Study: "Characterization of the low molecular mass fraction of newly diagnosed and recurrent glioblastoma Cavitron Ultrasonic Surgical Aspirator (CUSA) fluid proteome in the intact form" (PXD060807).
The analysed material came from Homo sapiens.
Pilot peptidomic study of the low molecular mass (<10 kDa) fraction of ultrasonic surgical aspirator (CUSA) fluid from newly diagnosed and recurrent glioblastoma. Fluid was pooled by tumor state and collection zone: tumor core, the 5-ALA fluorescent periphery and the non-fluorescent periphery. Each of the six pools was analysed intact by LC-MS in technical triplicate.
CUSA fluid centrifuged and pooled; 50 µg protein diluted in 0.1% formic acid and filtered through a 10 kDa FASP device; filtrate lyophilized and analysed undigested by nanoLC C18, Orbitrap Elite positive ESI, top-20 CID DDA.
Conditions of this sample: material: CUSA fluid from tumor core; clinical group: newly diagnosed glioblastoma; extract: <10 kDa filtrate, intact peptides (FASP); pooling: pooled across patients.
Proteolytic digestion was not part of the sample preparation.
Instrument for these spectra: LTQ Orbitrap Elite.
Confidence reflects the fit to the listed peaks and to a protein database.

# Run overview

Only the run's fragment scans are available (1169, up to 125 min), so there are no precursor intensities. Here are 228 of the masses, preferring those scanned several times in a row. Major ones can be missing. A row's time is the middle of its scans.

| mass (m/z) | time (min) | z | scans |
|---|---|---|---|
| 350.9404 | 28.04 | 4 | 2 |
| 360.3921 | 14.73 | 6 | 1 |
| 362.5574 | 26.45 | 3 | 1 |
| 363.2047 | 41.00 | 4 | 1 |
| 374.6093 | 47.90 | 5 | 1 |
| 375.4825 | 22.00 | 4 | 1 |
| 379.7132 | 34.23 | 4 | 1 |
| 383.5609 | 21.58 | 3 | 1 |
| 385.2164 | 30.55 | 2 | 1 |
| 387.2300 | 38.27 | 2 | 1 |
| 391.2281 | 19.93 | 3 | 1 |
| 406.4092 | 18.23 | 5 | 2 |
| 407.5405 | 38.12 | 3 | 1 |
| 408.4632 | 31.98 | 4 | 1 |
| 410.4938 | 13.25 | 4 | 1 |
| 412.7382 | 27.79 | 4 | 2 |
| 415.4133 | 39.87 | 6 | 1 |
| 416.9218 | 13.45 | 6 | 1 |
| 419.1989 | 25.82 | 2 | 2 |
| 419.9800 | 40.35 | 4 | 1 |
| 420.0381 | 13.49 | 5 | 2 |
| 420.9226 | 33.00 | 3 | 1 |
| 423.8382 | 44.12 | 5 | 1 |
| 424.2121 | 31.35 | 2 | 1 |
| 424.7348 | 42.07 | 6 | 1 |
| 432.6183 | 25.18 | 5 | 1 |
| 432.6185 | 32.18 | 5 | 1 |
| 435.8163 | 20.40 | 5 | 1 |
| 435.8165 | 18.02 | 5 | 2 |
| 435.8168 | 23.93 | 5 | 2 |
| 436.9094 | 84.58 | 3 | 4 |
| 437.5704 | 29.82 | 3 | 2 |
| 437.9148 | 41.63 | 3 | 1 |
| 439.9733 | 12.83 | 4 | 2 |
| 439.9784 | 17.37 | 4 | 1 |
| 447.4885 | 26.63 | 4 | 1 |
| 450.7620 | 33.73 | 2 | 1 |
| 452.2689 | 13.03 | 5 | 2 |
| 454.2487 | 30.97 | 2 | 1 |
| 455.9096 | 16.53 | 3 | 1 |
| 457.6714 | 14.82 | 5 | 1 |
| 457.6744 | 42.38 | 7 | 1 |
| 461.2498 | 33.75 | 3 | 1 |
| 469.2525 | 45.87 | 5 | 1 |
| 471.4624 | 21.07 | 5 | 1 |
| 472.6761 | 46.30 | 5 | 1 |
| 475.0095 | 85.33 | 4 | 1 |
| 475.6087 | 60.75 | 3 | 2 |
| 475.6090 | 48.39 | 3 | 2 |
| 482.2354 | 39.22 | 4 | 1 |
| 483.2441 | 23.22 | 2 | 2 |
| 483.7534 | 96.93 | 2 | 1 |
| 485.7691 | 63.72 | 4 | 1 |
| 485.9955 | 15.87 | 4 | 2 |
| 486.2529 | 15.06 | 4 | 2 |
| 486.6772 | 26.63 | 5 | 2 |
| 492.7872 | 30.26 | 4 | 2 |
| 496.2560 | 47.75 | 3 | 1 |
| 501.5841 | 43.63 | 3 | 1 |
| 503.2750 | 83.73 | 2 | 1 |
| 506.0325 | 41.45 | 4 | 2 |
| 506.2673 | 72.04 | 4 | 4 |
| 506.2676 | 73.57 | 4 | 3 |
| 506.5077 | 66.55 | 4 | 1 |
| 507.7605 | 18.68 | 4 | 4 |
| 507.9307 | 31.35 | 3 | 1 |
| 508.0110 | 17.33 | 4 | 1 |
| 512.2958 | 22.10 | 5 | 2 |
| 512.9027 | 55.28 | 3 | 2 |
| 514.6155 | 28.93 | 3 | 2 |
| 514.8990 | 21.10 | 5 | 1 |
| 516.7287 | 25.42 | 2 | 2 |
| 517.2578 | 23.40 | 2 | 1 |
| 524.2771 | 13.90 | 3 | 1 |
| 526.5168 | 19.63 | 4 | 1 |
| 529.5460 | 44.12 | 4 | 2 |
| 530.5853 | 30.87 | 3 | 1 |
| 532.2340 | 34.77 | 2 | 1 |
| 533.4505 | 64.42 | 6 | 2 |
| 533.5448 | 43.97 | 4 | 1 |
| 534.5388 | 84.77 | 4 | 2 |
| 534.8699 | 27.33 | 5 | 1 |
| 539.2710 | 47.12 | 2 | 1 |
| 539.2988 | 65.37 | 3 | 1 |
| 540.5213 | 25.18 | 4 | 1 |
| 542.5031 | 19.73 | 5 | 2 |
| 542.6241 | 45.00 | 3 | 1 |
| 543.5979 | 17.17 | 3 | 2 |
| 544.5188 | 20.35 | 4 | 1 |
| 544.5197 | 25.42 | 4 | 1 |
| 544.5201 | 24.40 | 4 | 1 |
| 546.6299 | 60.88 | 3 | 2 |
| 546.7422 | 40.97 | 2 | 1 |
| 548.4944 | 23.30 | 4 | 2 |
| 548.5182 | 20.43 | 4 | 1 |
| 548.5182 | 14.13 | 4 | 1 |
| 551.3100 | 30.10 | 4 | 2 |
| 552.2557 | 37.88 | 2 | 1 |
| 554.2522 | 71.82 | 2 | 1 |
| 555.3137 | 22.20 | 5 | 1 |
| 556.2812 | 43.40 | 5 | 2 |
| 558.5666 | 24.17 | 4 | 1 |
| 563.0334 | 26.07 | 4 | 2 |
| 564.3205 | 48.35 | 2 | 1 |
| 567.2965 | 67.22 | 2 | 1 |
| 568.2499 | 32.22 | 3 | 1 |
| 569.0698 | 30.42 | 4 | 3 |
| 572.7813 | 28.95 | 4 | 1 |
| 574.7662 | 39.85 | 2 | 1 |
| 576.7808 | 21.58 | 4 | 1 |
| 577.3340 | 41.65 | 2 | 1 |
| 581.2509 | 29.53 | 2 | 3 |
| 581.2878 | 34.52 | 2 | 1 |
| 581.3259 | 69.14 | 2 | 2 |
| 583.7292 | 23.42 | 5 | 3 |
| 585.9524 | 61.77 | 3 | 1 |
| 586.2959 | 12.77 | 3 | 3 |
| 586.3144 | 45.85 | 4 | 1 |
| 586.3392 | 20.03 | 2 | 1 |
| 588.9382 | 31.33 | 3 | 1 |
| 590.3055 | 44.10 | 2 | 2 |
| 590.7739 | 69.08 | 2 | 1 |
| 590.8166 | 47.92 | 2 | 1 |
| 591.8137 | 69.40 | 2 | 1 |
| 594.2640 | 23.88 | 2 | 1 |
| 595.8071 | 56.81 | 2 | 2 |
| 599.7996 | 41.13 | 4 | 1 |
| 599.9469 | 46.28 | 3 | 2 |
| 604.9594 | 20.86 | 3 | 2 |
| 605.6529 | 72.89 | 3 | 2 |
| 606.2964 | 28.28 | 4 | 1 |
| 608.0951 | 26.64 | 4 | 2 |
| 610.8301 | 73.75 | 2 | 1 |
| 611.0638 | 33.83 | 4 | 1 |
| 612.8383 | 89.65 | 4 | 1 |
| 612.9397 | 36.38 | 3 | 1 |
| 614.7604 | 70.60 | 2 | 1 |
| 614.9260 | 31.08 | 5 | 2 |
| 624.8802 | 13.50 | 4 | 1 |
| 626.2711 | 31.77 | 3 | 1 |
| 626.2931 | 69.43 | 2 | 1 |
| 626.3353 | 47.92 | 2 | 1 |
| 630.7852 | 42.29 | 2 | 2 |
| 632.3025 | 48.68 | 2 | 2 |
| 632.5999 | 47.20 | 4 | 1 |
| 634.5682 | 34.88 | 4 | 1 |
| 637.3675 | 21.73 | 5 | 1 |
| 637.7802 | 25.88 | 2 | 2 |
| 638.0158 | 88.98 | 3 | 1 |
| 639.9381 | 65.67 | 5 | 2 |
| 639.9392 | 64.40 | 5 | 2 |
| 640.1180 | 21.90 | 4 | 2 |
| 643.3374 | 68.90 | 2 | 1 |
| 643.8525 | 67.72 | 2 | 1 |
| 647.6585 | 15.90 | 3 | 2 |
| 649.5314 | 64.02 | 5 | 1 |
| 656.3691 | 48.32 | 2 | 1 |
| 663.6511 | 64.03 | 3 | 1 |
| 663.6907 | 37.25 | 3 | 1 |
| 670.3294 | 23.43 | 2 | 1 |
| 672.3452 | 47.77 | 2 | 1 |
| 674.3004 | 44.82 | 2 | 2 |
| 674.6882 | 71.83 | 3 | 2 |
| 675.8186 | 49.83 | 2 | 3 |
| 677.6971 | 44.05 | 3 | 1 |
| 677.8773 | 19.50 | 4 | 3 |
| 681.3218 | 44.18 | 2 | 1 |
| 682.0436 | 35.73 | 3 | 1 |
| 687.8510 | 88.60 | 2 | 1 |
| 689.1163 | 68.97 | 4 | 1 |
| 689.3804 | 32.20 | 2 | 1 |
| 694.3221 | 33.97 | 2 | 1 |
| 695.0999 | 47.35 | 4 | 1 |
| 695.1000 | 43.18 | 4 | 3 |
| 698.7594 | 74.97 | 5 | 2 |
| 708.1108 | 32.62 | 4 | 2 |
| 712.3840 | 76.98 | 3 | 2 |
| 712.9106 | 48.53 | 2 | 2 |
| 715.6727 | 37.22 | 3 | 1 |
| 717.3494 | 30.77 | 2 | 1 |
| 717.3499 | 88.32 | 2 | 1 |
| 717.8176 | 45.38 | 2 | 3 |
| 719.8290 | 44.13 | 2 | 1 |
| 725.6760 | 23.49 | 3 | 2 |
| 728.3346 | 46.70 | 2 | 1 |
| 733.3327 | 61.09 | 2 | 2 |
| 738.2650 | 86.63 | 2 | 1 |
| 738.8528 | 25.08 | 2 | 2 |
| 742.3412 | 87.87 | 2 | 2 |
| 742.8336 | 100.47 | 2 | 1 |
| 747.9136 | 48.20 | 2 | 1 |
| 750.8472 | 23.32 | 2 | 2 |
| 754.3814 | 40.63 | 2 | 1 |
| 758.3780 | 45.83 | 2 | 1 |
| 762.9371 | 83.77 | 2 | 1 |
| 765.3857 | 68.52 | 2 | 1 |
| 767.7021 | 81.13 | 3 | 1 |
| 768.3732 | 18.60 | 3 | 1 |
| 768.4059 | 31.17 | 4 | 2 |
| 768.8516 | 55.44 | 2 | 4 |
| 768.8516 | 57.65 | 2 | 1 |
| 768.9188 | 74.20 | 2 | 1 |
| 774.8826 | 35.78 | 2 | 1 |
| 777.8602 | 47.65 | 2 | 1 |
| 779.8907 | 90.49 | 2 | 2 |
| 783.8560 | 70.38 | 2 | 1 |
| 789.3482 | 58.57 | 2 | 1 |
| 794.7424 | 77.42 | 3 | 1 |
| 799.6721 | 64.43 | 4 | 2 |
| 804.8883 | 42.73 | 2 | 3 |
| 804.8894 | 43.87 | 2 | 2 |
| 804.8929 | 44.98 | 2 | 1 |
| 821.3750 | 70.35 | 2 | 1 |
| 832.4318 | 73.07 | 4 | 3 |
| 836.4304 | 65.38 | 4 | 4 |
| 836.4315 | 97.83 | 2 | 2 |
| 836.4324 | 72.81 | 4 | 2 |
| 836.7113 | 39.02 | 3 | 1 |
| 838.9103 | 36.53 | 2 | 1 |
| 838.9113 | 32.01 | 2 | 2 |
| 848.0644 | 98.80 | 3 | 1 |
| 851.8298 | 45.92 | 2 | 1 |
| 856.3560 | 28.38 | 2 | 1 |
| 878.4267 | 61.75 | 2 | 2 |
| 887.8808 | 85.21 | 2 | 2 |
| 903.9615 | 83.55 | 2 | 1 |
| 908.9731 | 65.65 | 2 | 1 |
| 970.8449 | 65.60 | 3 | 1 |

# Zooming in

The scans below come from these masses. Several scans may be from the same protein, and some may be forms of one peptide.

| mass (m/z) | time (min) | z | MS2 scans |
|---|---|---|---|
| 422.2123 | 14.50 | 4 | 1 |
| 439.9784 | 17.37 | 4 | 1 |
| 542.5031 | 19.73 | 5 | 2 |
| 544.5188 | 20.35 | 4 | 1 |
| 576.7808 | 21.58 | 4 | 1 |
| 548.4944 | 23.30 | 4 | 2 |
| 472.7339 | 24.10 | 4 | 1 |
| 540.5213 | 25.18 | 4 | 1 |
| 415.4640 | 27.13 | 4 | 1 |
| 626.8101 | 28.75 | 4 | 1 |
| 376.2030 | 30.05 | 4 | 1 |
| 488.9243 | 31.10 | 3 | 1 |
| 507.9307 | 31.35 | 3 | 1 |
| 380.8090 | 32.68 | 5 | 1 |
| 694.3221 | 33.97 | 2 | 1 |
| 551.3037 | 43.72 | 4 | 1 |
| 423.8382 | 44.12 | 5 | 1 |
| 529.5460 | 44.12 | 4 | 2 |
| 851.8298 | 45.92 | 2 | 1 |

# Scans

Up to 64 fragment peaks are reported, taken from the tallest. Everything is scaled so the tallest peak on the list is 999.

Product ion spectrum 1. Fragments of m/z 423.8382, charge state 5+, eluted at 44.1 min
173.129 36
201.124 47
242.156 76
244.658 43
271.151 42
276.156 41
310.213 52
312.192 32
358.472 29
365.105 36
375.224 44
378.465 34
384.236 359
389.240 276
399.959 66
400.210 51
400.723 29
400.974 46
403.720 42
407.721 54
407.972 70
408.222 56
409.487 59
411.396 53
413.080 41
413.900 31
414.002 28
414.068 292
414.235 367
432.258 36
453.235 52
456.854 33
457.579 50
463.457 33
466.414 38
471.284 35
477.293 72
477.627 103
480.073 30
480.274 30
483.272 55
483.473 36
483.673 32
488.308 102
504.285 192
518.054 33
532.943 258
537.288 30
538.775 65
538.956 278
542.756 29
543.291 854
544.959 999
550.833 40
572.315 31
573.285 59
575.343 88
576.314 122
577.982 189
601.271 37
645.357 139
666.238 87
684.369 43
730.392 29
Ions assigned: [(276.156, "y2 +KE"), (389.240, "y3 +I"), (488.308, "y4 +V"), (244.658, "y4(2+)"), (538.775, "y9(2+)"), (544.959, "y14(3+)"), (577.982, "y15(3+) +V"), (271.151, "b2 +RN"), (384.236, "b3 +I"), (242.156, "b4(2+) +V"), (543.291, "b14(3+)"), (576.314, "b15(3+) +V"), (471.284, "y4-NH3"), (173.129, "int TV-CO"), (201.124, "int TV")]
Sequence: RNIVVKTVEMRDGEVIKE
Conf.: good

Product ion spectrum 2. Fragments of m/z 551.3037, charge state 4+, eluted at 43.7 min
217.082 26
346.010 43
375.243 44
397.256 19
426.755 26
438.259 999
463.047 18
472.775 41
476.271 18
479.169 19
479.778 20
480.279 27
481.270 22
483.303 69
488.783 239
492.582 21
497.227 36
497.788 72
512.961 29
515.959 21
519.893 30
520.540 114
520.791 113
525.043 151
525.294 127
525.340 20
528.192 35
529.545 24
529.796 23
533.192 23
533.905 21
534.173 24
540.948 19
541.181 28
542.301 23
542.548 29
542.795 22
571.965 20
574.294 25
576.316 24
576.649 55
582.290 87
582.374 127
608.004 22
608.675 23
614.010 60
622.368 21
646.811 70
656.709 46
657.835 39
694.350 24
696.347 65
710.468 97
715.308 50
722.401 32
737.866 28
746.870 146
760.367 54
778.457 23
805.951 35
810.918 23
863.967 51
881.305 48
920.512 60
Relative to scan 1, this peptide measures about 87.03 Da heavier. Shared peaks include that scan's b15(3+). Moved by the same mass, divided by the ion's charge: scan 1's y3 to 476.271 (y4 here), y9(2+) to 582.290 (y10(2+) here).
Ions assigned: [(476.271, "y4"), (582.290, "y10(2+)"), (646.811, "y11(2+) +E"), (696.347, "y12(2+) +V"), (746.870, "y13(2+) +T"), (810.918, "y14(2+) +K"), (540.948, "y14(3+)"), (483.303, "b4"), (582.374, "b5 +V"), (710.468, "b6 +K"), (481.270, "b12(3+)"), (863.967, "b15(2+) +GEV"), (576.316, "b15(3+)"), (920.512, "b16(2+) +I"), (614.010, "b16(3+)"), (656.709, "b17(3+) +K"), (217.082, "y2-H2O"), (737.866, "y13-H2O(2+)"), (397.256, "b7-H2O(2+)")]
Sequence: RNIVVKTVEMRDGEVIKES
Conf.: firm

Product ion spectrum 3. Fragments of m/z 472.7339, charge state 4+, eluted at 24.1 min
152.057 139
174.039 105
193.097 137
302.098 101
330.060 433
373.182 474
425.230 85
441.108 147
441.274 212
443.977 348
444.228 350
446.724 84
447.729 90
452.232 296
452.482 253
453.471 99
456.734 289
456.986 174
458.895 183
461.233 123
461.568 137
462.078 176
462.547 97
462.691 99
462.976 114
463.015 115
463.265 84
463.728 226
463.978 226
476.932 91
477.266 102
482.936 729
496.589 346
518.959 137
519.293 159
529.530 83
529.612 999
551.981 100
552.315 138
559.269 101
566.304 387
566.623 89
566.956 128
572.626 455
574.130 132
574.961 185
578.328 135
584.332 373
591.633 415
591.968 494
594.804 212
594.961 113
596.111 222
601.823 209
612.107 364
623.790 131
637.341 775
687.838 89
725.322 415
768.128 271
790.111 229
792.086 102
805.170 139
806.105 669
Ions assigned: [(559.269, "y9(2+)"), (373.182, "y9(3+)"), (623.790, "y10(2+) +E"), (687.838, "y11(2+) +K"), (458.895, "y11(3+)"), (496.589, "y12(3+) +I"), (529.612, "y13(3+) +V"), (572.626, "y14(3+) +E"), (591.633, "y15(3+) +G"), (443.977, "y15(4+)"), (302.098, "b3 +DGE"), (574.961, "b15(3+)"), (456.734, "precursor-CH4SO(4+)"), (444.228, "y15(4+) iso1"), (456.986, "precursor-CH4SO(4+) iso1"), (591.968, "y15(3+) iso1")]
Sequence: DGEVIKESKQEHKDVM[+15.9949]
Conf.: good

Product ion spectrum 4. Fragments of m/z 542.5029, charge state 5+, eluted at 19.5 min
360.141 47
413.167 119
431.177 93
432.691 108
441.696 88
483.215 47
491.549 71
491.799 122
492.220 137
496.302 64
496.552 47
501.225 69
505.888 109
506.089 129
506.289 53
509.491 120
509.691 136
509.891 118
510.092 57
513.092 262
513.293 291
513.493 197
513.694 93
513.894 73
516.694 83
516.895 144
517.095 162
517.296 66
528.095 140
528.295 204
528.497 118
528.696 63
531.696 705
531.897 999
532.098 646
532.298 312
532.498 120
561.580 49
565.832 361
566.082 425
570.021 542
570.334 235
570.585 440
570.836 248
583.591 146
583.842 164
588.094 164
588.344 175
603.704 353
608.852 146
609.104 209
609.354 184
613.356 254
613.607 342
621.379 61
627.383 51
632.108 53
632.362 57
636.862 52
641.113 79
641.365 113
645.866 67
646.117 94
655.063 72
Ions assigned: no assignments
Sequence: not identified

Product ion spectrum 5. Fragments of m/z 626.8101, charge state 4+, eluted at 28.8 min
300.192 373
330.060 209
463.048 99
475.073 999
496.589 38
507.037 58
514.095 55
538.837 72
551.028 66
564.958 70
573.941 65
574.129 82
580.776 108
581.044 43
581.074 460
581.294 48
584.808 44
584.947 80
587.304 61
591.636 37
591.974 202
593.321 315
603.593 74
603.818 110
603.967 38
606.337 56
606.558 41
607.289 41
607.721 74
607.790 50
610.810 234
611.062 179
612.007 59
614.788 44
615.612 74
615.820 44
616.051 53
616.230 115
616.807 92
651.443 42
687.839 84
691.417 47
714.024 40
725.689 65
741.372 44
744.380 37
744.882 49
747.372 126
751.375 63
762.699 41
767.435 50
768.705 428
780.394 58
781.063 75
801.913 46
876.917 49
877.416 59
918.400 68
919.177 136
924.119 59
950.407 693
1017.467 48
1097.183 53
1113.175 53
Relative to scan 3, this peptide measures about 616.30 Da heavier. Shared peaks include that scan's y11(2+), y12(3+) and y15(3+). Moved by the same mass, divided by the ion's charge: scan 3's b3 to 918.400 (b8 here), b15(3+) to 780.394 (b20(3+) here).
Ions assigned: [(687.839, "y11(2+)"), (744.380, "y12(2+) +I"), (496.589, "y12(3+)"), (591.636, "y15(3+) +GEV"), (725.689, "y18(3+) +MRD"), (768.705, "y19(3+) +E"), (918.400, "b8"), (1017.467, "b9 +V"), (801.913, "b14(2+)"), (747.372, "b19(3+)"), (780.394, "b20(3+) +V"), (614.788, "y10-H2O(2+)"), (610.810, "precursor-CH4SO(4+)"), (611.062, "precursor-CH4SO(4+) iso1"), (744.882, "y12(2+) iso1")]
Sequence: TVEMRDGEVIKESKQEHKDVM[+15.9949]
Conf.: good

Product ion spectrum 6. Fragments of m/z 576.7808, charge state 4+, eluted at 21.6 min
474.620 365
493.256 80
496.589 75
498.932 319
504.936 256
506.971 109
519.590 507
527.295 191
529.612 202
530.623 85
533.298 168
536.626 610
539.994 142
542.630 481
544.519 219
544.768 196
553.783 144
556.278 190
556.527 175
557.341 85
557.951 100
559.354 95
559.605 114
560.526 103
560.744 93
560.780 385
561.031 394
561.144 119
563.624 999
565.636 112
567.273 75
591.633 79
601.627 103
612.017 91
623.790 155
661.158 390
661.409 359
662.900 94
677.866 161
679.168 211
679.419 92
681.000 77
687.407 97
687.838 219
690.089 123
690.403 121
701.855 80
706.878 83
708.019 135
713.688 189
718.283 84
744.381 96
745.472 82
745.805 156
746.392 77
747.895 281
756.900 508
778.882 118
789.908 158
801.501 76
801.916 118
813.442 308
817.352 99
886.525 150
Compared with scan 5, the neutral mass is about 200.12 Da lighter. Recurring here: scan 5's y11(2+), y12(2+), y12(3+) and y15(3+). Shifted by that mass, divided by the ion's charge: scan 5's b8 to 718.283 (b6 here), b9 to 817.352 (b7 here), b14(2+) to 701.855 (b12(2+) here), b20(3+) to 713.688 (b18(3+) here).
Ions assigned: [(623.790, "y10(2+)"), (687.838, "y11(2+) +K"), (744.381, "y12(2+) +I"), (496.589, "y12(3+)"), (529.612, "y13(3+) +V"), (591.633, "y15(3+) +GE"), (544.519, "y18(4+) +MRD"), (718.283, "b6"), (817.352, "b7 +V"), (701.855, "b12(2+)"), (713.688, "b18(3+)"), (560.780, "precursor-CH4SO(4+)"), (544.768, "y18(4+) iso1"), (561.031, "precursor-CH4SO(4+) iso1")]
Sequence: EMRDGEVIKESKQEHKDVM[+15.9949]
Conf.: good

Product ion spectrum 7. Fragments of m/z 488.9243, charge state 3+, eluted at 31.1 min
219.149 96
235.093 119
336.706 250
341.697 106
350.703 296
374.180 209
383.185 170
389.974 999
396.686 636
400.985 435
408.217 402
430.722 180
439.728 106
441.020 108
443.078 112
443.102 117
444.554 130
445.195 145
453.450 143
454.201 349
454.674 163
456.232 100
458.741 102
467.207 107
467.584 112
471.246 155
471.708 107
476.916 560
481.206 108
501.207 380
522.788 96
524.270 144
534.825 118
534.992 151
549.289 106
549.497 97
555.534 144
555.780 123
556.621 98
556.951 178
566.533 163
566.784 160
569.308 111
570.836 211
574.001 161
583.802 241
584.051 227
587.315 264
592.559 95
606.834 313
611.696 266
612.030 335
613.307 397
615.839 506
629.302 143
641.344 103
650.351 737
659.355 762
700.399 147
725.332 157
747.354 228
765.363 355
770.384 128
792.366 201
Ions assigned: [(235.093, "y2 +SE"), (549.289, "y5 +KSV"), (765.363, "y7 +DT"), (383.185, "y7(2+)"), (439.728, "y8(2+) +L"), (587.315, "b5"), (700.399, "b6 +L"), (350.703, "b6(2+)"), (408.217, "b7(2+) +D"), (458.741, "b8(2+) +T"), (522.788, "b9(2+) +K"), (615.839, "b11(2+) +SV"), (659.355, "b12(2+) +S"), (747.354, "y7-H2O"), (374.180, "y7-H2O(2+)"), (430.722, "y8-H2O(2+)"), (569.308, "b5-H2O"), (341.697, "b6-H2O(2+)"), (606.834, "b11-H2O(2+)"), (650.351, "b12-H2O(2+)")]
Sequence: IRETSLDTKSVSE
Conf.: firm

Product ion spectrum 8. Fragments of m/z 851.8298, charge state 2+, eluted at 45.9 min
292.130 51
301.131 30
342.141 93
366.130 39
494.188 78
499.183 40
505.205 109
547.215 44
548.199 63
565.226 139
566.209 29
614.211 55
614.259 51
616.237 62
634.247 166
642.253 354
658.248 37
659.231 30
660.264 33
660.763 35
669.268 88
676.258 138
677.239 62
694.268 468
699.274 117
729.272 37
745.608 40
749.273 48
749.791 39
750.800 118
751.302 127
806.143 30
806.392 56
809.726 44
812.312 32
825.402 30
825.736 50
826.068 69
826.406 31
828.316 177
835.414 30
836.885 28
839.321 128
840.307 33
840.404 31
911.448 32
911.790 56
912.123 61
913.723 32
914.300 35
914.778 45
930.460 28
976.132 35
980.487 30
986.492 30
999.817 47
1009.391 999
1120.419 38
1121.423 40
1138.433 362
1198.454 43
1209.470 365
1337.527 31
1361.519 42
Ions assigned: [(342.141, "y3 +HGE"), (505.205, "y4 +Y"), (634.247, "y5 +E"), (749.273, "y6 +D"), (1009.391, "y8 +YP"), (1138.433, "y9 +E"), (1209.470, "y10 +A"), (1337.527, "y11 +Q"), (669.268, "y11(2+)"), (750.800, "y12(2+) +Y"), (366.130, "b3 +SDY"), (494.188, "b4 +Q"), (565.226, "b5 +A"), (694.268, "b6 +E"), (1198.454, "b10"), (1361.519, "b11 +Y"), (749.791, "b12(2+) +H"), (616.237, "y5-H2O"), (828.316, "y7-H2O"), (1120.419, "y9-H2O"), (660.264, "y11-H2O(2+)"), (547.215, "b5-H2O"), (548.199, "b5-NH3"), (676.258, "b6-H2O"), (677.239, "b6-NH3"), (839.321, "b7-H2O"), (840.307, "b7-NH3"), (292.130, "int YQ"), (301.131, "int YH"), (642.253, "int PDEYH"), (699.274, "int PDEYHG"), (660.763, "y11-H2O(2+) iso1"), (751.302, "y12(2+) iso1"), (1121.423, "y9-H2O iso1")]
Sequence: SDYQAEYPDEYHGE
Conf.: firm

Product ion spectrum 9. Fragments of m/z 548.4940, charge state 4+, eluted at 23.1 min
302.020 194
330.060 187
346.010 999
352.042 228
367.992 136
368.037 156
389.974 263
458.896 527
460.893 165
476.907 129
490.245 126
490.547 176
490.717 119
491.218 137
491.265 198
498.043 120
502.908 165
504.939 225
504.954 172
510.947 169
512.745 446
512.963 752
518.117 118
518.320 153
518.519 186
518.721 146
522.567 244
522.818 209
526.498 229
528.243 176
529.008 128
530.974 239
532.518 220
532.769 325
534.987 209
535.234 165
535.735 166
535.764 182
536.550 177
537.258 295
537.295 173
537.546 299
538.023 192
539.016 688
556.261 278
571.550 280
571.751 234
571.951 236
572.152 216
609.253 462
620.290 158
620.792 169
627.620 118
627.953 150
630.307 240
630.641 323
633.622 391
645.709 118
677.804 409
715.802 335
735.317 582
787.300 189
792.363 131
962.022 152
Ions assigned: [(512.745, "y9(2+)"), (556.261, "y10(2+) +S"), (620.290, "y11(2+) +Q"), (677.804, "y12(2+) +D"), (735.317, "y13(2+) +D"), (490.547, "y13(3+)"), (528.243, "y14(3+) +L"), (633.622, "y17(3+) +TSQ"), (609.253, "b5"), (620.792, "y11(2+) iso1")]
Sequence: YETSQLDDQSAETHSHKQS
Conf.: good

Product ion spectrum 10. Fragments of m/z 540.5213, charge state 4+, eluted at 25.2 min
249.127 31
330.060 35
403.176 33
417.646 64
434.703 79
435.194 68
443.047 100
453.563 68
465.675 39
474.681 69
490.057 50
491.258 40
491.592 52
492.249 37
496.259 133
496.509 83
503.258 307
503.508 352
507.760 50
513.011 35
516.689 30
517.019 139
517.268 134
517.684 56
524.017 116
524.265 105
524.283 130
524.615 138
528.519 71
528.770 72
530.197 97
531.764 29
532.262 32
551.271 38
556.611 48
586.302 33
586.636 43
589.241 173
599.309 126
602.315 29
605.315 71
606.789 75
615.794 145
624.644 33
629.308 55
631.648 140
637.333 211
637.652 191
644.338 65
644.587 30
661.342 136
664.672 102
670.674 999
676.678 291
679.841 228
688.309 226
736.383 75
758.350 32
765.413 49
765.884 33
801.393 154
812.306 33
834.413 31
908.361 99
Ions assigned: [(249.127, "y2 +VM"), (492.249, "y4 +KD"), (629.308, "y5 +H"), (758.350, "y6 +E"), (507.760, "y8(2+) +KQ"), (551.271, "y9(2+) +S"), (615.794, "y10(2+) +E"), (679.841, "y11(2+) +K"), (453.563, "y11(3+)"), (736.383, "y12(2+) +I"), (491.258, "y12(3+)"), (524.283, "y13(3+) +V"), (586.302, "y15(3+) +GE"), (624.644, "y16(3+) +D"), (676.678, "y17(3+) +R"), (403.176, "b3 +MRD"), (589.241, "b5 +GE"), (688.309, "b6 +V"), (801.393, "b7 +I"), (637.333, "b11(2+)"), (765.884, "b13(2+) +QE"), (834.413, "b14(2+) +H"), (556.611, "b14(3+)"), (599.309, "b15(3+) +K"), (637.652, "b16(3+) +D"), (670.674, "b17(3+) +V"), (434.703, "y7-H2O(2+)"), (435.194, "y7-NH3(2+)"), (606.789, "y10-H2O(2+)"), (491.592, "y12(3+) iso1"), (524.615, "y13(3+) iso1"), (586.636, "y15(3+) iso1")]
Sequence: MRDGEVIKESKQEHKDVM
Conf.: firm

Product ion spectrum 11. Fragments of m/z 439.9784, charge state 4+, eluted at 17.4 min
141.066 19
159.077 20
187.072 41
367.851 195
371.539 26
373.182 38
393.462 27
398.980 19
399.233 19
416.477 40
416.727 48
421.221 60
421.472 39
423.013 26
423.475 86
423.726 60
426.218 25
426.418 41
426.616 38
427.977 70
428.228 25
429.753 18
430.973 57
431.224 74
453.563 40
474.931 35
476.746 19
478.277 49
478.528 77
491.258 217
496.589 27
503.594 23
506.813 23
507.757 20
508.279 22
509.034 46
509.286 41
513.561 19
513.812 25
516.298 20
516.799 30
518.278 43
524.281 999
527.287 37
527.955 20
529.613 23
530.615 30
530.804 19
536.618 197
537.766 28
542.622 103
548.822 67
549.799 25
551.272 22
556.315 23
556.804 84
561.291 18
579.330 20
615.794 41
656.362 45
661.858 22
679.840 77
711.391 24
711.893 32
Against scan 10, this peptide measures about 402.17 Da lighter. The peaks in common include that scan's y8(2+), y9(2+), y10(2+), y11(2+), y11(3+), y12(3+) and y13(3+). Shifted by that mass, divided by the ion's charge: scan 10's b5 to 187.072 (b2 here), b16(3+) to 503.594 (b13(3+) here), b17(3+) to 536.618 (b14(3+) here).
Ions assigned: [(507.757, "y8(2+)"), (551.272, "y9(2+) +S"), (367.851, "y9(3+)"), (615.794, "y10(2+) +E"), (679.840, "y11(2+) +K"), (453.563, "y11(3+)"), (491.258, "y12(3+) +I"), (524.281, "y13(3+) +V"), (393.462, "y13(4+)"), (187.072, "b2 +GE"), (656.362, "b6"), (503.594, "b13(3+)"), (536.618, "b14(3+) +V"), (159.077, "a2")]
Sequence: GEVIKESKQEHKDVM
Conf.: firm

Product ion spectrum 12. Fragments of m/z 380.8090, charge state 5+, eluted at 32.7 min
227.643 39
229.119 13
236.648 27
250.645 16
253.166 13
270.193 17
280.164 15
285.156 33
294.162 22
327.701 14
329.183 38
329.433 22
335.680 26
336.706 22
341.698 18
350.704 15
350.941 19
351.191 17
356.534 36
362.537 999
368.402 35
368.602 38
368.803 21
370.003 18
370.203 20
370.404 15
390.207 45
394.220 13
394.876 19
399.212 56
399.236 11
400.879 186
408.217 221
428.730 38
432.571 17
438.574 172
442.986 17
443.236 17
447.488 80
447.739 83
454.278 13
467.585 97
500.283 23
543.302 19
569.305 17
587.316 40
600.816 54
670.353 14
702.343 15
Against scan 7, this peptide measures about 435.26 Da heavier. The peaks in common include scan 7's b5, b6(2+) and b7(2+). Moved by the same mass, divided by the ion's charge: scan 7's y2 to 670.353 (y6 here), y7(2+) to 600.816 (y11(2+) here).
Ions assigned: [(454.278, "y4"), (227.643, "y4(2+)"), (670.353, "y6 +SE"), (335.680, "y6(2+)"), (428.730, "y8(2+) +SV"), (543.302, "y10(2+) +TK"), (362.537, "y10(3+)"), (600.816, "y11(2+) +D"), (400.879, "y11(3+)"), (438.574, "y12(3+) +L"), (467.585, "y13(3+) +S"), (270.193, "b2 +IR"), (399.236, "b3 +E"), (500.283, "b4 +T"), (250.645, "b4(2+)"), (587.316, "b5 +S"), (294.162, "b5(2+)"), (350.704, "b6(2+) +L"), (408.217, "b7(2+) +D"), (253.166, "b2-NH3"), (569.305, "b5-H2O"), (285.156, "b5-H2O(2+)"), (341.698, "b6-H2O(2+)"), (399.212, "b7-H2O(2+)"), (229.119, "int LD")]
Sequence: IRETSLDTKSVSEGHLK
Conf.: firm

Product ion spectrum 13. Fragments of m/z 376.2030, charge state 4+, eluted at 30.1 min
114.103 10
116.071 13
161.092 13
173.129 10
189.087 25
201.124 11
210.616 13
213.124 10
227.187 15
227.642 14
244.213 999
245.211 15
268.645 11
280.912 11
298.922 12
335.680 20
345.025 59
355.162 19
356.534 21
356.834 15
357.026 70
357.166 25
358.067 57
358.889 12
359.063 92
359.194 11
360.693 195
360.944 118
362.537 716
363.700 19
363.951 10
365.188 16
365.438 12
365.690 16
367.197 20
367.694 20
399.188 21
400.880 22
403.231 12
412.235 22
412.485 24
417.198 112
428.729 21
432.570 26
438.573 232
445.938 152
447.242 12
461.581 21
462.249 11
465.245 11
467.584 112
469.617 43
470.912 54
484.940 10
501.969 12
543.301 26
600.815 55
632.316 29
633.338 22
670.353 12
Relative to scan 12, this peptide measures about 398.23 Da lighter. Recurring here: scan 12's y6(2+), y8(2+), y10(2+), y10(3+), y11(2+), y11(3+), y12(3+) and y13(3+). Shifted by that mass: scan 12's b5 to 189.087 (b2 here).
Ions assigned: [(227.642, "y4(2+)"), (670.353, "y6 +SE"), (335.680, "y6(2+)"), (428.729, "y8(2+) +SV"), (543.301, "y10(2+) +TK"), (362.537, "y10(3+)"), (600.815, "y11(2+) +D"), (400.880, "y11(3+)"), (438.573, "y12(3+) +L"), (467.584, "y13(3+) +S"), (189.087, "b2 +TS"), (417.198, "b4 +LD"), (399.188, "b4-H2O"), (161.092, "a2")]
Sequence: TSLDTKSVSEGHLK
Conf.: firm

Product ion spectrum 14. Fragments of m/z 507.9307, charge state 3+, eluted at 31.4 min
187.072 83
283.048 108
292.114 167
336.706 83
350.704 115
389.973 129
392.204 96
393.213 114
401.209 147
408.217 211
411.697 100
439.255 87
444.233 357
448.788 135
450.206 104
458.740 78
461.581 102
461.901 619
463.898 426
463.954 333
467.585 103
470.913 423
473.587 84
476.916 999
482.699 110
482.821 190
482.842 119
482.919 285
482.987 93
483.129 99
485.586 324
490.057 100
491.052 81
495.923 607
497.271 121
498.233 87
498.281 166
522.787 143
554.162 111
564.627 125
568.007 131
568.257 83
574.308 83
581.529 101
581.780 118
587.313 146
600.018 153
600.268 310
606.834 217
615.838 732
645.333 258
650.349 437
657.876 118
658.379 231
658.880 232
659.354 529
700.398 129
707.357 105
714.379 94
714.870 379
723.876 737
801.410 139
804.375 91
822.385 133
Compared with scan 7, this peptide measures about 57.02 Da heavier. The peaks in common include that scan's b5, b6, b6(2+), b7(2+), b8(2+), b9(2+), b11(2+) and b12(2+). Shifted by that mass, divided by the ion's charge: scan 7's y2 to 292.114 (y3 here), y7 to 822.385 (y8 here), y7(2+) to 411.697 (y8(2+) here).
Ions assigned: [(292.114, "y3 +SEG"), (707.357, "y7"), (822.385, "y8 +D"), (411.697, "y8(2+)"), (587.313, "b5"), (700.398, "b6 +L"), (350.704, "b6(2+)"), (408.217, "b7(2+) +D"), (458.740, "b8(2+) +T"), (522.787, "b9(2+) +K"), (615.838, "b11(2+) +SV"), (659.354, "b12(2+) +S"), (723.876, "b13(2+) +E"), (187.072, "y2-H2O"), (804.375, "y8-H2O"), (606.834, "b11-H2O(2+)"), (650.349, "b12-H2O(2+)"), (714.870, "b13-H2O(2+)")]
Sequence: IRETSLDTKSVSEG
Conf.: firm

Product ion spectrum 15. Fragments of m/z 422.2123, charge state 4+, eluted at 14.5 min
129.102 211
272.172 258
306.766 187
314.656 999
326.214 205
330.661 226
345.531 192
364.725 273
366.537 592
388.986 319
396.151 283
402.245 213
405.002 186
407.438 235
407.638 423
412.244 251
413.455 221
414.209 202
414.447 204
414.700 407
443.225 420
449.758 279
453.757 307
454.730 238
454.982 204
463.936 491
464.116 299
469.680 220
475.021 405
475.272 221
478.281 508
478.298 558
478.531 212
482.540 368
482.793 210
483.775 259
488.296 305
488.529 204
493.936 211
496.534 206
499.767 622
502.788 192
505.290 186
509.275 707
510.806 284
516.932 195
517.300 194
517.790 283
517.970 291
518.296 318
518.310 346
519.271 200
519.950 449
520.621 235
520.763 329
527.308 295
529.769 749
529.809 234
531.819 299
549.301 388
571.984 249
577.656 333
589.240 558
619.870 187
Compared with scan 10, this peptide measures about 473.24 Da lighter. Shared peaks include scan 10's b5. Moved by the same mass, divided by the ion's charge: scan 10's y9(2+) to 314.656 (y5(2+) here), y11(2+) to 443.225 (y7(2+) here), y12(2+) to 499.767 (y8(2+) here), y13(3+) to 366.537 (y9(3+) here).
Ions assigned: [(314.656, "y5(2+)"), (443.225, "y7(2+) +KE"), (499.767, "y8(2+) +I"), (549.301, "y9(2+) +V"), (366.537, "y9(3+)"), (589.240, "b5"), (529.769, "b9(2+)"), (396.151, "y3-NH3"), (520.763, "b9-H2O(2+)")]
Sequence: MRDGEVIKESKQEH
Conf.: good

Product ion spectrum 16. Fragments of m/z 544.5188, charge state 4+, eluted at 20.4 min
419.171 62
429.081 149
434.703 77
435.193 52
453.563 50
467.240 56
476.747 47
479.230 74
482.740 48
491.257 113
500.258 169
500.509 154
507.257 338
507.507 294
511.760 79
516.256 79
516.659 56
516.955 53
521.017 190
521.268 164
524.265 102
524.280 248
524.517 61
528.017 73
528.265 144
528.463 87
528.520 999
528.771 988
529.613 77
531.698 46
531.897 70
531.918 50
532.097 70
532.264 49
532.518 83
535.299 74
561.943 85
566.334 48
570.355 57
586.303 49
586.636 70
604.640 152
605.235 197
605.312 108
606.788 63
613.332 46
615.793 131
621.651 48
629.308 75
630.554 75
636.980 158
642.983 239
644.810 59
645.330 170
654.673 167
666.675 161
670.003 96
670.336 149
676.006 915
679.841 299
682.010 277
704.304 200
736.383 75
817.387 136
Relative to scan 10, this peptide measures about 15.99 Da heavier. Shared peaks include that scan's y5, y10(2+), y11(2+), y11(3+), y12(2+), y12(3+), y13(3+) and y15(3+). Moved by the same mass, divided by the ion's charge: that scan's b3 to 419.171, b5 to 605.235, b6 to 704.304, b7 to 817.387, b11(2+) to 645.330.
Ions assigned: [(629.308, "y5"), (615.793, "y10(2+)"), (679.841, "y11(2+) +K"), (453.563, "y11(3+)"), (736.383, "y12(2+) +I"), (491.257, "y12(3+)"), (524.280, "y13(3+) +V"), (586.303, "y15(3+) +GE"), (419.171, "b3 +M[+15.9949]RD"), (605.235, "b5 +GE"), (704.304, "b6 +V"), (817.387, "b7 +I"), (645.330, "b11(2+)"), (516.256, "b13(3+) +QE"), (561.943, "b14(3+) +H"), (604.640, "b15(3+) +K"), (642.983, "b16(3+) +D"), (676.006, "b17(3+) +V"), (434.703, "y7-H2O(2+)"), (435.193, "y7-NH3(2+)"), (606.788, "y10-H2O(2+)"), (528.520, "precursor-CH4SO(4+)"), (528.771, "precursor-CH4SO(4+) iso1"), (586.636, "y15(3+) iso1")]
Sequence: M[+15.9949]RDGEVIKESKQEHKDVM
Conf.: firm

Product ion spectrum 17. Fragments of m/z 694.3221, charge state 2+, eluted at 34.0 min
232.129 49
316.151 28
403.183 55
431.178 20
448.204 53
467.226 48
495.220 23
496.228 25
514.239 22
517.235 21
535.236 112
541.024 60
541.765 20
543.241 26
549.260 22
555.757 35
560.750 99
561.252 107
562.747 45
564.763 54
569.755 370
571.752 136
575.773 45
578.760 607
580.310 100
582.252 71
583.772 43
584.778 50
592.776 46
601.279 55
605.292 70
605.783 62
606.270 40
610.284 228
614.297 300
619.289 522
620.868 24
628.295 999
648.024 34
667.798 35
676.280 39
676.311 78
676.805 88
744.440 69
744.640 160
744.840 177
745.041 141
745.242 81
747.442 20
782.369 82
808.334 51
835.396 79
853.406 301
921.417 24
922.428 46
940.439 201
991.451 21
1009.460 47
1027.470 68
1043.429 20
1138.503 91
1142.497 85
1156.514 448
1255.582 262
Ions assigned: [(232.129, "y2 +VN"), (448.204, "y4 +SE"), (535.236, "y5 +S"), (606.270, "y6 +A"), (808.334, "y8 +DS"), (921.417, "y9 +L"), (467.226, "b4"), (580.310, "b5 +L"), (782.369, "b7 +DS"), (853.406, "b8 +A"), (940.439, "b9 +S"), (1027.470, "b10 +S"), (514.239, "b10(2+)"), (1156.514, "b11 +E"), (578.760, "b11(2+)"), (1255.582, "b12 +V"), (628.295, "b12(2+)"), (431.178, "y4-NH3"), (676.280, "y7-NH3"), (835.396, "b8-H2O"), (922.428, "b9-H2O"), (1009.460, "b10-H2O"), (1138.503, "b11-H2O"), (569.755, "b11-H2O(2+)"), (619.289, "b12-H2O(2+)"), (316.151, "int LDS"), (403.183, "int SSEV"), (495.220, "int HELD")]
Sequence: ISHELDSASSEVN
Conf.: firm

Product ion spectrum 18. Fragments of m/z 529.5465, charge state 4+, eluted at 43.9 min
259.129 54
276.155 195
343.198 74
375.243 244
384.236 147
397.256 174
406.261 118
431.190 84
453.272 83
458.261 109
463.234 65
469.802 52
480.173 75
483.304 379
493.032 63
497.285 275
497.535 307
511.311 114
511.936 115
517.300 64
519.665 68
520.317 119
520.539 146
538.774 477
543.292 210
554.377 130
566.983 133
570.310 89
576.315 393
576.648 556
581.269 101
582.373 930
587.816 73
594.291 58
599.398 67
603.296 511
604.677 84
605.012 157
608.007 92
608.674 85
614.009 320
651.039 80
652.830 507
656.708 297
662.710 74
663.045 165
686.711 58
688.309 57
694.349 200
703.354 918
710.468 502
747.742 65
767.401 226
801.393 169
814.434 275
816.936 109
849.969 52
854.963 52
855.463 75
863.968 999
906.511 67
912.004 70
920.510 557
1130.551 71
The same neutral mass as scan 1, in a different charge state and at about the same time. Recurring here: scan 1's b3, b14(3+), b15(3+), y2 and y9(2+).
Ions assigned: [(276.155, "y2 +KE"), (538.774, "y9(2+)"), (603.296, "y10(2+) +E"), (652.830, "y11(2+) +V"), (703.354, "y12(2+) +T"), (767.401, "y13(2+) +K"), (511.936, "y13(3+)"), (816.936, "y14(2+) +V"), (384.236, "b3 +RNI"), (483.304, "b4 +V"), (582.373, "b5 +V"), (710.468, "b6 +K"), (406.261, "b7(2+) +T"), (520.317, "b9(2+) +VE"), (814.434, "b14(2+)"), (543.292, "b14(3+)"), (863.968, "b15(2+) +V"), (576.315, "b15(3+)"), (920.510, "b16(2+) +I"), (614.009, "b16(3+)"), (656.708, "b17(3+) +K"), (259.129, "y2-NH3"), (594.291, "y10-H2O(2+)"), (694.349, "y12-H2O(2+)"), (397.256, "b7-H2O(2+)"), (511.311, "b9-H2O(2+)"), (854.963, "b15-H2O(2+)"), (912.004, "b16-NH3(2+)"), (554.377, "a5"), (458.261, "int KTVE"), (576.648, "b15(3+) iso1"), (855.463, "b15-H2O(2+) iso1")]
Sequence: RNIVVKTVEMRDGEVIKE
Conf.: firm

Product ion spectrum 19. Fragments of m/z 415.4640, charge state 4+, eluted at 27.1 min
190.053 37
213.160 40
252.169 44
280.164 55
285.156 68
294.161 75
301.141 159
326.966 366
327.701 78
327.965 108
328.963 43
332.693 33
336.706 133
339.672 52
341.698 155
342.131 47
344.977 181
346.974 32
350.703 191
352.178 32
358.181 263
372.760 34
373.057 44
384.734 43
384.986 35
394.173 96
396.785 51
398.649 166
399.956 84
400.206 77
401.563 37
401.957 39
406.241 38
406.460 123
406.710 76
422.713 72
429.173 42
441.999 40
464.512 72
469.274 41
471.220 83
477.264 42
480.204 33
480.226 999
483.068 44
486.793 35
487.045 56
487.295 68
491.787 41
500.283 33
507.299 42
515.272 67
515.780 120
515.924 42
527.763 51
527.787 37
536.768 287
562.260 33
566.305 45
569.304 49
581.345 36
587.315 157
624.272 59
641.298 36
Compared with scan 14, this peptide measures about 137.06 Da heavier. Recurring here: that scan's b5 and b6(2+). Shifted by that mass, divided by the ion's charge: that scan's y3 to 429.173 (y4 here), y8(2+) to 480.226 (y9(2+) here).
Ions assigned: [(429.173, "y4"), (422.713, "y8(2+)"), (480.226, "y9(2+) +D"), (536.768, "y10(2+) +L"), (358.181, "y10(3+)"), (515.924, "y14(3+)"), (500.283, "b4"), (587.315, "b5 +S"), (294.161, "b5(2+)"), (350.703, "b6(2+) +L"), (566.305, "b10(2+)"), (471.220, "y9-H2O(2+)"), (527.763, "y10-H2O(2+)"), (569.304, "b5-H2O"), (285.156, "b5-H2O(2+)"), (341.698, "b6-H2O(2+)")]
Sequence: IRETSLDTKSVSEGH
Conf.: firm

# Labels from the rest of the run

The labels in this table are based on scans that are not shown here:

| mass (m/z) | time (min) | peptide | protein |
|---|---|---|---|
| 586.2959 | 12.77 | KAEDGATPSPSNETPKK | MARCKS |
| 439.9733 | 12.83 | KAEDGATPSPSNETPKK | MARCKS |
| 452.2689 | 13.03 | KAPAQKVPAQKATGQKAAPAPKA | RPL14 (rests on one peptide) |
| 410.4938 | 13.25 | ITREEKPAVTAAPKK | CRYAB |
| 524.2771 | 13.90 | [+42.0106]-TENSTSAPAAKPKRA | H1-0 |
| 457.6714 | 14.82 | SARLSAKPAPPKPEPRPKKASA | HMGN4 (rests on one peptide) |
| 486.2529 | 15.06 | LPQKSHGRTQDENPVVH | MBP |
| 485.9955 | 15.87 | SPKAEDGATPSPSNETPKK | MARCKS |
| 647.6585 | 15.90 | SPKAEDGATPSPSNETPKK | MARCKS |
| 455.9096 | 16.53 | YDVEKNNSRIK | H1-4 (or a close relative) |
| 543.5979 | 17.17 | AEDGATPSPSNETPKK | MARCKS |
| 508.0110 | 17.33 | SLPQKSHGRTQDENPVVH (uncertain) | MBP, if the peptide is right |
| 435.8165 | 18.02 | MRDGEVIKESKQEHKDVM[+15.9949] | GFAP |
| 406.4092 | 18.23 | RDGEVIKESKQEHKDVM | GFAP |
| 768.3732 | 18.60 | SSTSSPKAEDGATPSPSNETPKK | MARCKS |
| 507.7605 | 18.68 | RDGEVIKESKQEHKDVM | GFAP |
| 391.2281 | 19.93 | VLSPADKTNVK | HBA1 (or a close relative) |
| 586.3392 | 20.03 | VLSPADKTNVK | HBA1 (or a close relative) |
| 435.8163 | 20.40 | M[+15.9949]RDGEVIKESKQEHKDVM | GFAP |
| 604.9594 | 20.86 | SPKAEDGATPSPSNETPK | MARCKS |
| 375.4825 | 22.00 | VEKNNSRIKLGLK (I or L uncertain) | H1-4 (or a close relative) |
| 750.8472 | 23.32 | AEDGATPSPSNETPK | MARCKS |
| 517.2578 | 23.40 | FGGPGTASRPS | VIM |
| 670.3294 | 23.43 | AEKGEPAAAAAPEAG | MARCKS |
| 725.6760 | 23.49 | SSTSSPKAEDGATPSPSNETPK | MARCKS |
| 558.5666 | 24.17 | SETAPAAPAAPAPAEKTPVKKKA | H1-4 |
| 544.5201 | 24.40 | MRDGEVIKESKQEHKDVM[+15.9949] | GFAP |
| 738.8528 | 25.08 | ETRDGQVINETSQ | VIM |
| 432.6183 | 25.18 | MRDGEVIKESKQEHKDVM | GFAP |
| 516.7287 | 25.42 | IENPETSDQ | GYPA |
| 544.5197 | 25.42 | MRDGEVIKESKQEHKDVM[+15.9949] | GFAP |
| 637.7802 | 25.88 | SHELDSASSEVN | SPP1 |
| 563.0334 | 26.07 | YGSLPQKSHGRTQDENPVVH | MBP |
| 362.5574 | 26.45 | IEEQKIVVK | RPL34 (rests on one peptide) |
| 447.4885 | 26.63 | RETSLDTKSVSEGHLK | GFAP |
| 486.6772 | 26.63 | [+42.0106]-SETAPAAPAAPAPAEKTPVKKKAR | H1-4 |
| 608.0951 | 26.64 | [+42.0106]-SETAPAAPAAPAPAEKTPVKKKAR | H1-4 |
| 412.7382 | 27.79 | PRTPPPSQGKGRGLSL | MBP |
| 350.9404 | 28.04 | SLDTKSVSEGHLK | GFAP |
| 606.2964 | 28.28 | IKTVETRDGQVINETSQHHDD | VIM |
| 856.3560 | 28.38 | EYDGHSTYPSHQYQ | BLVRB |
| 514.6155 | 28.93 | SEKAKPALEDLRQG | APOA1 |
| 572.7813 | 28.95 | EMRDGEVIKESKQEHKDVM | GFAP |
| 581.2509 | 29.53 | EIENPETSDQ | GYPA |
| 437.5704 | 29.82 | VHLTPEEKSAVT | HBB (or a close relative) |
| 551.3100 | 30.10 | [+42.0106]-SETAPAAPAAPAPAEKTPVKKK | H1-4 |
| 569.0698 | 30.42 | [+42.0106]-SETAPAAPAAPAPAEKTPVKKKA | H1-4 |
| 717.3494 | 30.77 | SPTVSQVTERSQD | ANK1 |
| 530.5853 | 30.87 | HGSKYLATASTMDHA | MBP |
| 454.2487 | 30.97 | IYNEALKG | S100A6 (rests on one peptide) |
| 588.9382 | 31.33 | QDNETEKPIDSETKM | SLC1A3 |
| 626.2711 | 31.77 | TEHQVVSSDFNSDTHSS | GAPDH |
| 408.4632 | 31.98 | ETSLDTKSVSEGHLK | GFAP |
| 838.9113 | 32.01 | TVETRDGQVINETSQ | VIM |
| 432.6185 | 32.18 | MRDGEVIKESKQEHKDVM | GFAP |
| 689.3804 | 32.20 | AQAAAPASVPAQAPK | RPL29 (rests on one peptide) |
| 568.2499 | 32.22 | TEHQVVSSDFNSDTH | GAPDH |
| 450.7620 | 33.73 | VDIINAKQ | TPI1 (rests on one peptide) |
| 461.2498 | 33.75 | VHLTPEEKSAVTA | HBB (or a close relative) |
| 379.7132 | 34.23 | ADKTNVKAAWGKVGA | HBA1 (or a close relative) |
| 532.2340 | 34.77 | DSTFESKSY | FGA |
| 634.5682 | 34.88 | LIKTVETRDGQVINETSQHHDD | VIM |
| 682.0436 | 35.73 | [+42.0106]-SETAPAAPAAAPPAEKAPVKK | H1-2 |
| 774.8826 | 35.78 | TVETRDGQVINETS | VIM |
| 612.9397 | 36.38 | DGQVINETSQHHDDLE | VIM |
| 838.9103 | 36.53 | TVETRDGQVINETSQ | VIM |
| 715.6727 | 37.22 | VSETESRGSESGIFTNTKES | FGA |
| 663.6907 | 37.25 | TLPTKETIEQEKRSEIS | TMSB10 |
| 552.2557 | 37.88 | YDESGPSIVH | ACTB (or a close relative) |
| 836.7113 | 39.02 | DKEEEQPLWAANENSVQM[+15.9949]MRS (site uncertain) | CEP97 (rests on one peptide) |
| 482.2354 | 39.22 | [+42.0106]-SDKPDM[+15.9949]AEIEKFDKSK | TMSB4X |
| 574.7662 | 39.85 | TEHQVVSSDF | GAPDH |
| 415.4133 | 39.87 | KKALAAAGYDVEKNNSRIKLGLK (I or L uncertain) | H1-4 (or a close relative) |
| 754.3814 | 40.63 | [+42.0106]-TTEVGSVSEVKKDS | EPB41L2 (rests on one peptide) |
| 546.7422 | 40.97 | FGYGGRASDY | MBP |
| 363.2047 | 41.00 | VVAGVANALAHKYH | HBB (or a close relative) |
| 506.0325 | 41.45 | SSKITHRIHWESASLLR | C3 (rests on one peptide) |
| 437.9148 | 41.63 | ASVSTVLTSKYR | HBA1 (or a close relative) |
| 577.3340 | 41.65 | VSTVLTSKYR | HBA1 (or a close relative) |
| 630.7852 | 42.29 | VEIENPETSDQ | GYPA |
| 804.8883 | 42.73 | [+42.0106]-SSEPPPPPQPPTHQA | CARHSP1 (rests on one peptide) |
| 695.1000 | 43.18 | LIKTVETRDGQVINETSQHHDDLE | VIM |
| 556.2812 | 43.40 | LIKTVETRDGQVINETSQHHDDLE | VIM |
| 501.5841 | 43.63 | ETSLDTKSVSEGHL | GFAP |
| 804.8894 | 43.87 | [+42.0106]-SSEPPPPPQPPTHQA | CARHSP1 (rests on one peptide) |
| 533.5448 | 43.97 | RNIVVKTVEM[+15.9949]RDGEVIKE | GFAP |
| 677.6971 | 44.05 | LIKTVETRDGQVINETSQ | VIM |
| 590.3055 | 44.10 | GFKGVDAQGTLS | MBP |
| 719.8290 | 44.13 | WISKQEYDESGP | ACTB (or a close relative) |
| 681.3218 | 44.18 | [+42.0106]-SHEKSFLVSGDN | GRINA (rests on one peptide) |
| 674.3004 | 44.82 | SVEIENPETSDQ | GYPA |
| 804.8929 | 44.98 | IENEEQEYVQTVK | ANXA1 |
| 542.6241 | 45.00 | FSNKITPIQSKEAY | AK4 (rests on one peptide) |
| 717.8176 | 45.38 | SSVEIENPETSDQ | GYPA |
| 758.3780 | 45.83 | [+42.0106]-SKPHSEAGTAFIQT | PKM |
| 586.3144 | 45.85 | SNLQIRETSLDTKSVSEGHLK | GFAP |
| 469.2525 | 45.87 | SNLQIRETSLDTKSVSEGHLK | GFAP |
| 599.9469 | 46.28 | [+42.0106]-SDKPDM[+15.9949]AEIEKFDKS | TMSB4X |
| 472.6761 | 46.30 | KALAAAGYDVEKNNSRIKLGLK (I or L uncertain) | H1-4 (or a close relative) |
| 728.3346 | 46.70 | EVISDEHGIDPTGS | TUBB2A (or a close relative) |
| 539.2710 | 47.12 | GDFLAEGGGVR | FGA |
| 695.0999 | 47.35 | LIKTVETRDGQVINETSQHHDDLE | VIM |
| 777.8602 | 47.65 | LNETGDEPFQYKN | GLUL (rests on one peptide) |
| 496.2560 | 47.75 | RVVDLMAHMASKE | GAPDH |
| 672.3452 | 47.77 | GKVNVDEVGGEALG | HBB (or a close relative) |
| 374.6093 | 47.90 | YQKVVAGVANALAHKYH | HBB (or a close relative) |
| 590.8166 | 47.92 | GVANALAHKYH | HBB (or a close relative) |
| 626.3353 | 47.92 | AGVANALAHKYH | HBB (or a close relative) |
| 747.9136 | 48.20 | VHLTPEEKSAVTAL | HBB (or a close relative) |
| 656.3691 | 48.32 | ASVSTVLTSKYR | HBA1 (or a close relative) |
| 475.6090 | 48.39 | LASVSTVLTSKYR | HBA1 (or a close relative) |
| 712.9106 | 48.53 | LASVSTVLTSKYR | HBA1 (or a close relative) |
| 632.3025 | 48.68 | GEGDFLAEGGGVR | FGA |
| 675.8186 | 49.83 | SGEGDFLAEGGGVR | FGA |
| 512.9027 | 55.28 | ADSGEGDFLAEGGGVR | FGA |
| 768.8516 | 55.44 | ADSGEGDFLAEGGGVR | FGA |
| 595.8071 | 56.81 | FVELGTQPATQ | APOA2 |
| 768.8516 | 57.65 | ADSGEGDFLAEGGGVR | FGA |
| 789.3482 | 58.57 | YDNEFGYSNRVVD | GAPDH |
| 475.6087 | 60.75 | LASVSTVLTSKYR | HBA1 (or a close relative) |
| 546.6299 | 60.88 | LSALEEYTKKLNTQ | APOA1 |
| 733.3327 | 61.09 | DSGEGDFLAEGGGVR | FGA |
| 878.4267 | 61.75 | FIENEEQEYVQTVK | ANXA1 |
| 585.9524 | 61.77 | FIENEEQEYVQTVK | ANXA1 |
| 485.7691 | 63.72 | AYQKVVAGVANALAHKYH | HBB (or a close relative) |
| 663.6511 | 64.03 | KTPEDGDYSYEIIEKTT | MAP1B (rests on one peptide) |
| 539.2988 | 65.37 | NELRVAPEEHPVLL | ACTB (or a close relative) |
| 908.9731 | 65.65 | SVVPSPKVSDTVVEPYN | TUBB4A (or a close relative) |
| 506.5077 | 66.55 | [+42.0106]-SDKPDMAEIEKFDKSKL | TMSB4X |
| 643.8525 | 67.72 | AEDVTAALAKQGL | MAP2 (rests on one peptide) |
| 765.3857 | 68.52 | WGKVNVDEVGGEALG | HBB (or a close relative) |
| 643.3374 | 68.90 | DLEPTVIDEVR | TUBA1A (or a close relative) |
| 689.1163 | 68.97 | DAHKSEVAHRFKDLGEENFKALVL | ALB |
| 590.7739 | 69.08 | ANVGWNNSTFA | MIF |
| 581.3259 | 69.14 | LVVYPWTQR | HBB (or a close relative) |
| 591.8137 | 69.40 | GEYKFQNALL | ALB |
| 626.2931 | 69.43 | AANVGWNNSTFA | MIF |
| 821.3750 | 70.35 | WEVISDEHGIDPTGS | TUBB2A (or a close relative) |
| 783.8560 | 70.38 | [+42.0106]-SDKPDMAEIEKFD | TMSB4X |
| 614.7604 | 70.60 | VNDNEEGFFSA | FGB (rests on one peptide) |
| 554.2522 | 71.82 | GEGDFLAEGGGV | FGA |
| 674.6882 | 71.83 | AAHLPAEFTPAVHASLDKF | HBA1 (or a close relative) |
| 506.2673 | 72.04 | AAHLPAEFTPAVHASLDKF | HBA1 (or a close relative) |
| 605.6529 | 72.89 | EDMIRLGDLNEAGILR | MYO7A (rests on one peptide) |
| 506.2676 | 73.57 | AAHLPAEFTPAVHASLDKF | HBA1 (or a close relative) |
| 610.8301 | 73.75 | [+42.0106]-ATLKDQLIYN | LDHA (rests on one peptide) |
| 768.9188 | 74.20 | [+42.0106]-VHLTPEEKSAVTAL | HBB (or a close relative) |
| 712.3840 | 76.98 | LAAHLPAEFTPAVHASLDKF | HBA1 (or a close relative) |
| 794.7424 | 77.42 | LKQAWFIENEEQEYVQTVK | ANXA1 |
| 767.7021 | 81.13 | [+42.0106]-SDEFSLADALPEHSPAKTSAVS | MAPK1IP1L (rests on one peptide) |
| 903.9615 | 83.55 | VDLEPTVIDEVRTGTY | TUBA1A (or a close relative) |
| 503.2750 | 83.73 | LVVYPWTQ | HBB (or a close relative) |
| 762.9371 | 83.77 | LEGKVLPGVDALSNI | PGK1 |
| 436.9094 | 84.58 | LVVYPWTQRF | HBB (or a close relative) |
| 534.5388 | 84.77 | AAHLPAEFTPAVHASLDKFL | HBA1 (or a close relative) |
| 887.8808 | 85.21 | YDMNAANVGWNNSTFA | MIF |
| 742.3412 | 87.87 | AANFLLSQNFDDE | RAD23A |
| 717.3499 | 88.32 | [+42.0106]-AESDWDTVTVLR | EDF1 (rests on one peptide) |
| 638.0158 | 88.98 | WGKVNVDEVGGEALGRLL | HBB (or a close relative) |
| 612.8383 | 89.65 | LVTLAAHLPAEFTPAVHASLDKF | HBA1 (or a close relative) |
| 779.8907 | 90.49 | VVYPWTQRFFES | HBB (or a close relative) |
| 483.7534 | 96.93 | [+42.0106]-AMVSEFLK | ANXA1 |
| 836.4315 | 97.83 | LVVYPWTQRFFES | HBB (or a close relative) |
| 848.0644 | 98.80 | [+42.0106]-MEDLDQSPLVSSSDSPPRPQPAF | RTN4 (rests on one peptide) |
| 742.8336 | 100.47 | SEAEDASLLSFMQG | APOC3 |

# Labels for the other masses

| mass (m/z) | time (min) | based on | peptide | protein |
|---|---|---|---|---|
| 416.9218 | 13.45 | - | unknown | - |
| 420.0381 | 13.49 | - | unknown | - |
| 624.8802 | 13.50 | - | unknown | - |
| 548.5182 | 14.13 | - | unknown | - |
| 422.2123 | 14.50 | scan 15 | MRDGEVIKESKQEH | GFAP |
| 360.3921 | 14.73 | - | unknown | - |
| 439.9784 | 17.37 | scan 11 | GEVIKESKQEHKDVM | GFAP |
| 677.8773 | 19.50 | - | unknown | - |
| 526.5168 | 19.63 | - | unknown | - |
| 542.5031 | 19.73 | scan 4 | unknown | - |
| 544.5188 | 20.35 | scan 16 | M[+15.9949]RDGEVIKESKQEHKDVM | GFAP |
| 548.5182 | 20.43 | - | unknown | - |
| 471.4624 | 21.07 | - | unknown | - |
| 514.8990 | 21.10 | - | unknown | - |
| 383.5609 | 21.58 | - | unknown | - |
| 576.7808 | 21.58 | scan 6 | EMRDGEVIKESKQEHKDVM[+15.9949] | GFAP |
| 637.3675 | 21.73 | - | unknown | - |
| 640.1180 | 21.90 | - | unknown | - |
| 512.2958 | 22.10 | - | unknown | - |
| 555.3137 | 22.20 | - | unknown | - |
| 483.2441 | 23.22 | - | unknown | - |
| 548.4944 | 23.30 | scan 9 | YETSQLDDQSAETHSHKQS | SPP1 |
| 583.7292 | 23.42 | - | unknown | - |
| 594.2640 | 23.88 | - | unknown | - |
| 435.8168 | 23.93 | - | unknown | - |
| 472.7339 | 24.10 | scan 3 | DGEVIKESKQEHKDVM[+15.9949] | GFAP |
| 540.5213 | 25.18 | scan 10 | MRDGEVIKESKQEHKDVM | GFAP |
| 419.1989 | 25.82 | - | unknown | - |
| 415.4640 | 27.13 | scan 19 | IRETSLDTKSVSEGH | GFAP |
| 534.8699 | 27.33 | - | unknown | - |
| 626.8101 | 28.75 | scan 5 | TVEMRDGEVIKESKQEHKDVM[+15.9949] | GFAP |
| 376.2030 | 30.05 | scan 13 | TSLDTKSVSEGHLK | GFAP |
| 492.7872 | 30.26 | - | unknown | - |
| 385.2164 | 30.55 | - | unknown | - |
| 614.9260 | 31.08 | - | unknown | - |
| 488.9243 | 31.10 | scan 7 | IRETSLDTKSVSE | GFAP |
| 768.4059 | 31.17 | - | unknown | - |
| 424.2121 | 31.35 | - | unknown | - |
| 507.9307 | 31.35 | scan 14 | IRETSLDTKSVSEG | GFAP |
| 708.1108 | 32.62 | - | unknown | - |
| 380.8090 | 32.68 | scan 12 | IRETSLDTKSVSEGHLK | GFAP |
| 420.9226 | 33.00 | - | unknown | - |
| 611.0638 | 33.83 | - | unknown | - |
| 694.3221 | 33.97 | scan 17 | ISHELDSASSEVN | SPP1 |
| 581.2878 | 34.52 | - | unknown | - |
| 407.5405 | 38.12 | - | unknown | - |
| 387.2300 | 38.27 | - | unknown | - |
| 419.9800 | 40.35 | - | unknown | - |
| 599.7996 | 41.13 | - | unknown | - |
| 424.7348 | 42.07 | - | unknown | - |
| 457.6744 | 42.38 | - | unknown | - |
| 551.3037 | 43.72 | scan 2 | RNIVVKTVEMRDGEVIKES | GFAP |
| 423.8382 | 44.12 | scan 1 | RNIVVKTVEMRDGEVIKE | GFAP |
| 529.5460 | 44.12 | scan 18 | RNIVVKTVEMRDGEVIKE | GFAP |
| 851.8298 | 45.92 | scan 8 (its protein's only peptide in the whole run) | SDYQAEYPDEYHGE | CNN3 (rests on one peptide) |
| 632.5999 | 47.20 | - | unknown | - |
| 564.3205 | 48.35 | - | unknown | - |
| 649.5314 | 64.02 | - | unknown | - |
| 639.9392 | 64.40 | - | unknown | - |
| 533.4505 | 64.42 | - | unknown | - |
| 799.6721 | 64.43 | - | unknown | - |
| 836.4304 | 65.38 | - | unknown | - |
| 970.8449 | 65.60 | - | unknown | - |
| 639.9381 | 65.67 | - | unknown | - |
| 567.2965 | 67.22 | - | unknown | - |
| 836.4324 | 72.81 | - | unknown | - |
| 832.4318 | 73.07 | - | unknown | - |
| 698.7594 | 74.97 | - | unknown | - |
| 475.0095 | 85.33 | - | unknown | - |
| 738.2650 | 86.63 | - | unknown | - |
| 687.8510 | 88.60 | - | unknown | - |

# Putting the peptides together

- Scans 1, 2, 3, 5, 6, 7, 10, 11, 12, 13, 14, 15, 16, 18 and 19: 13 peptides of Glial fibrillary acidic protein (GFAP, P14136). These scans cover residues 389-432 of its 432 residues.
- Scans 9 and 17: 2 peptides of Osteopontin (SPP1, P10451). These scans cover residues 225-243 and 302-314 of its 314 residues.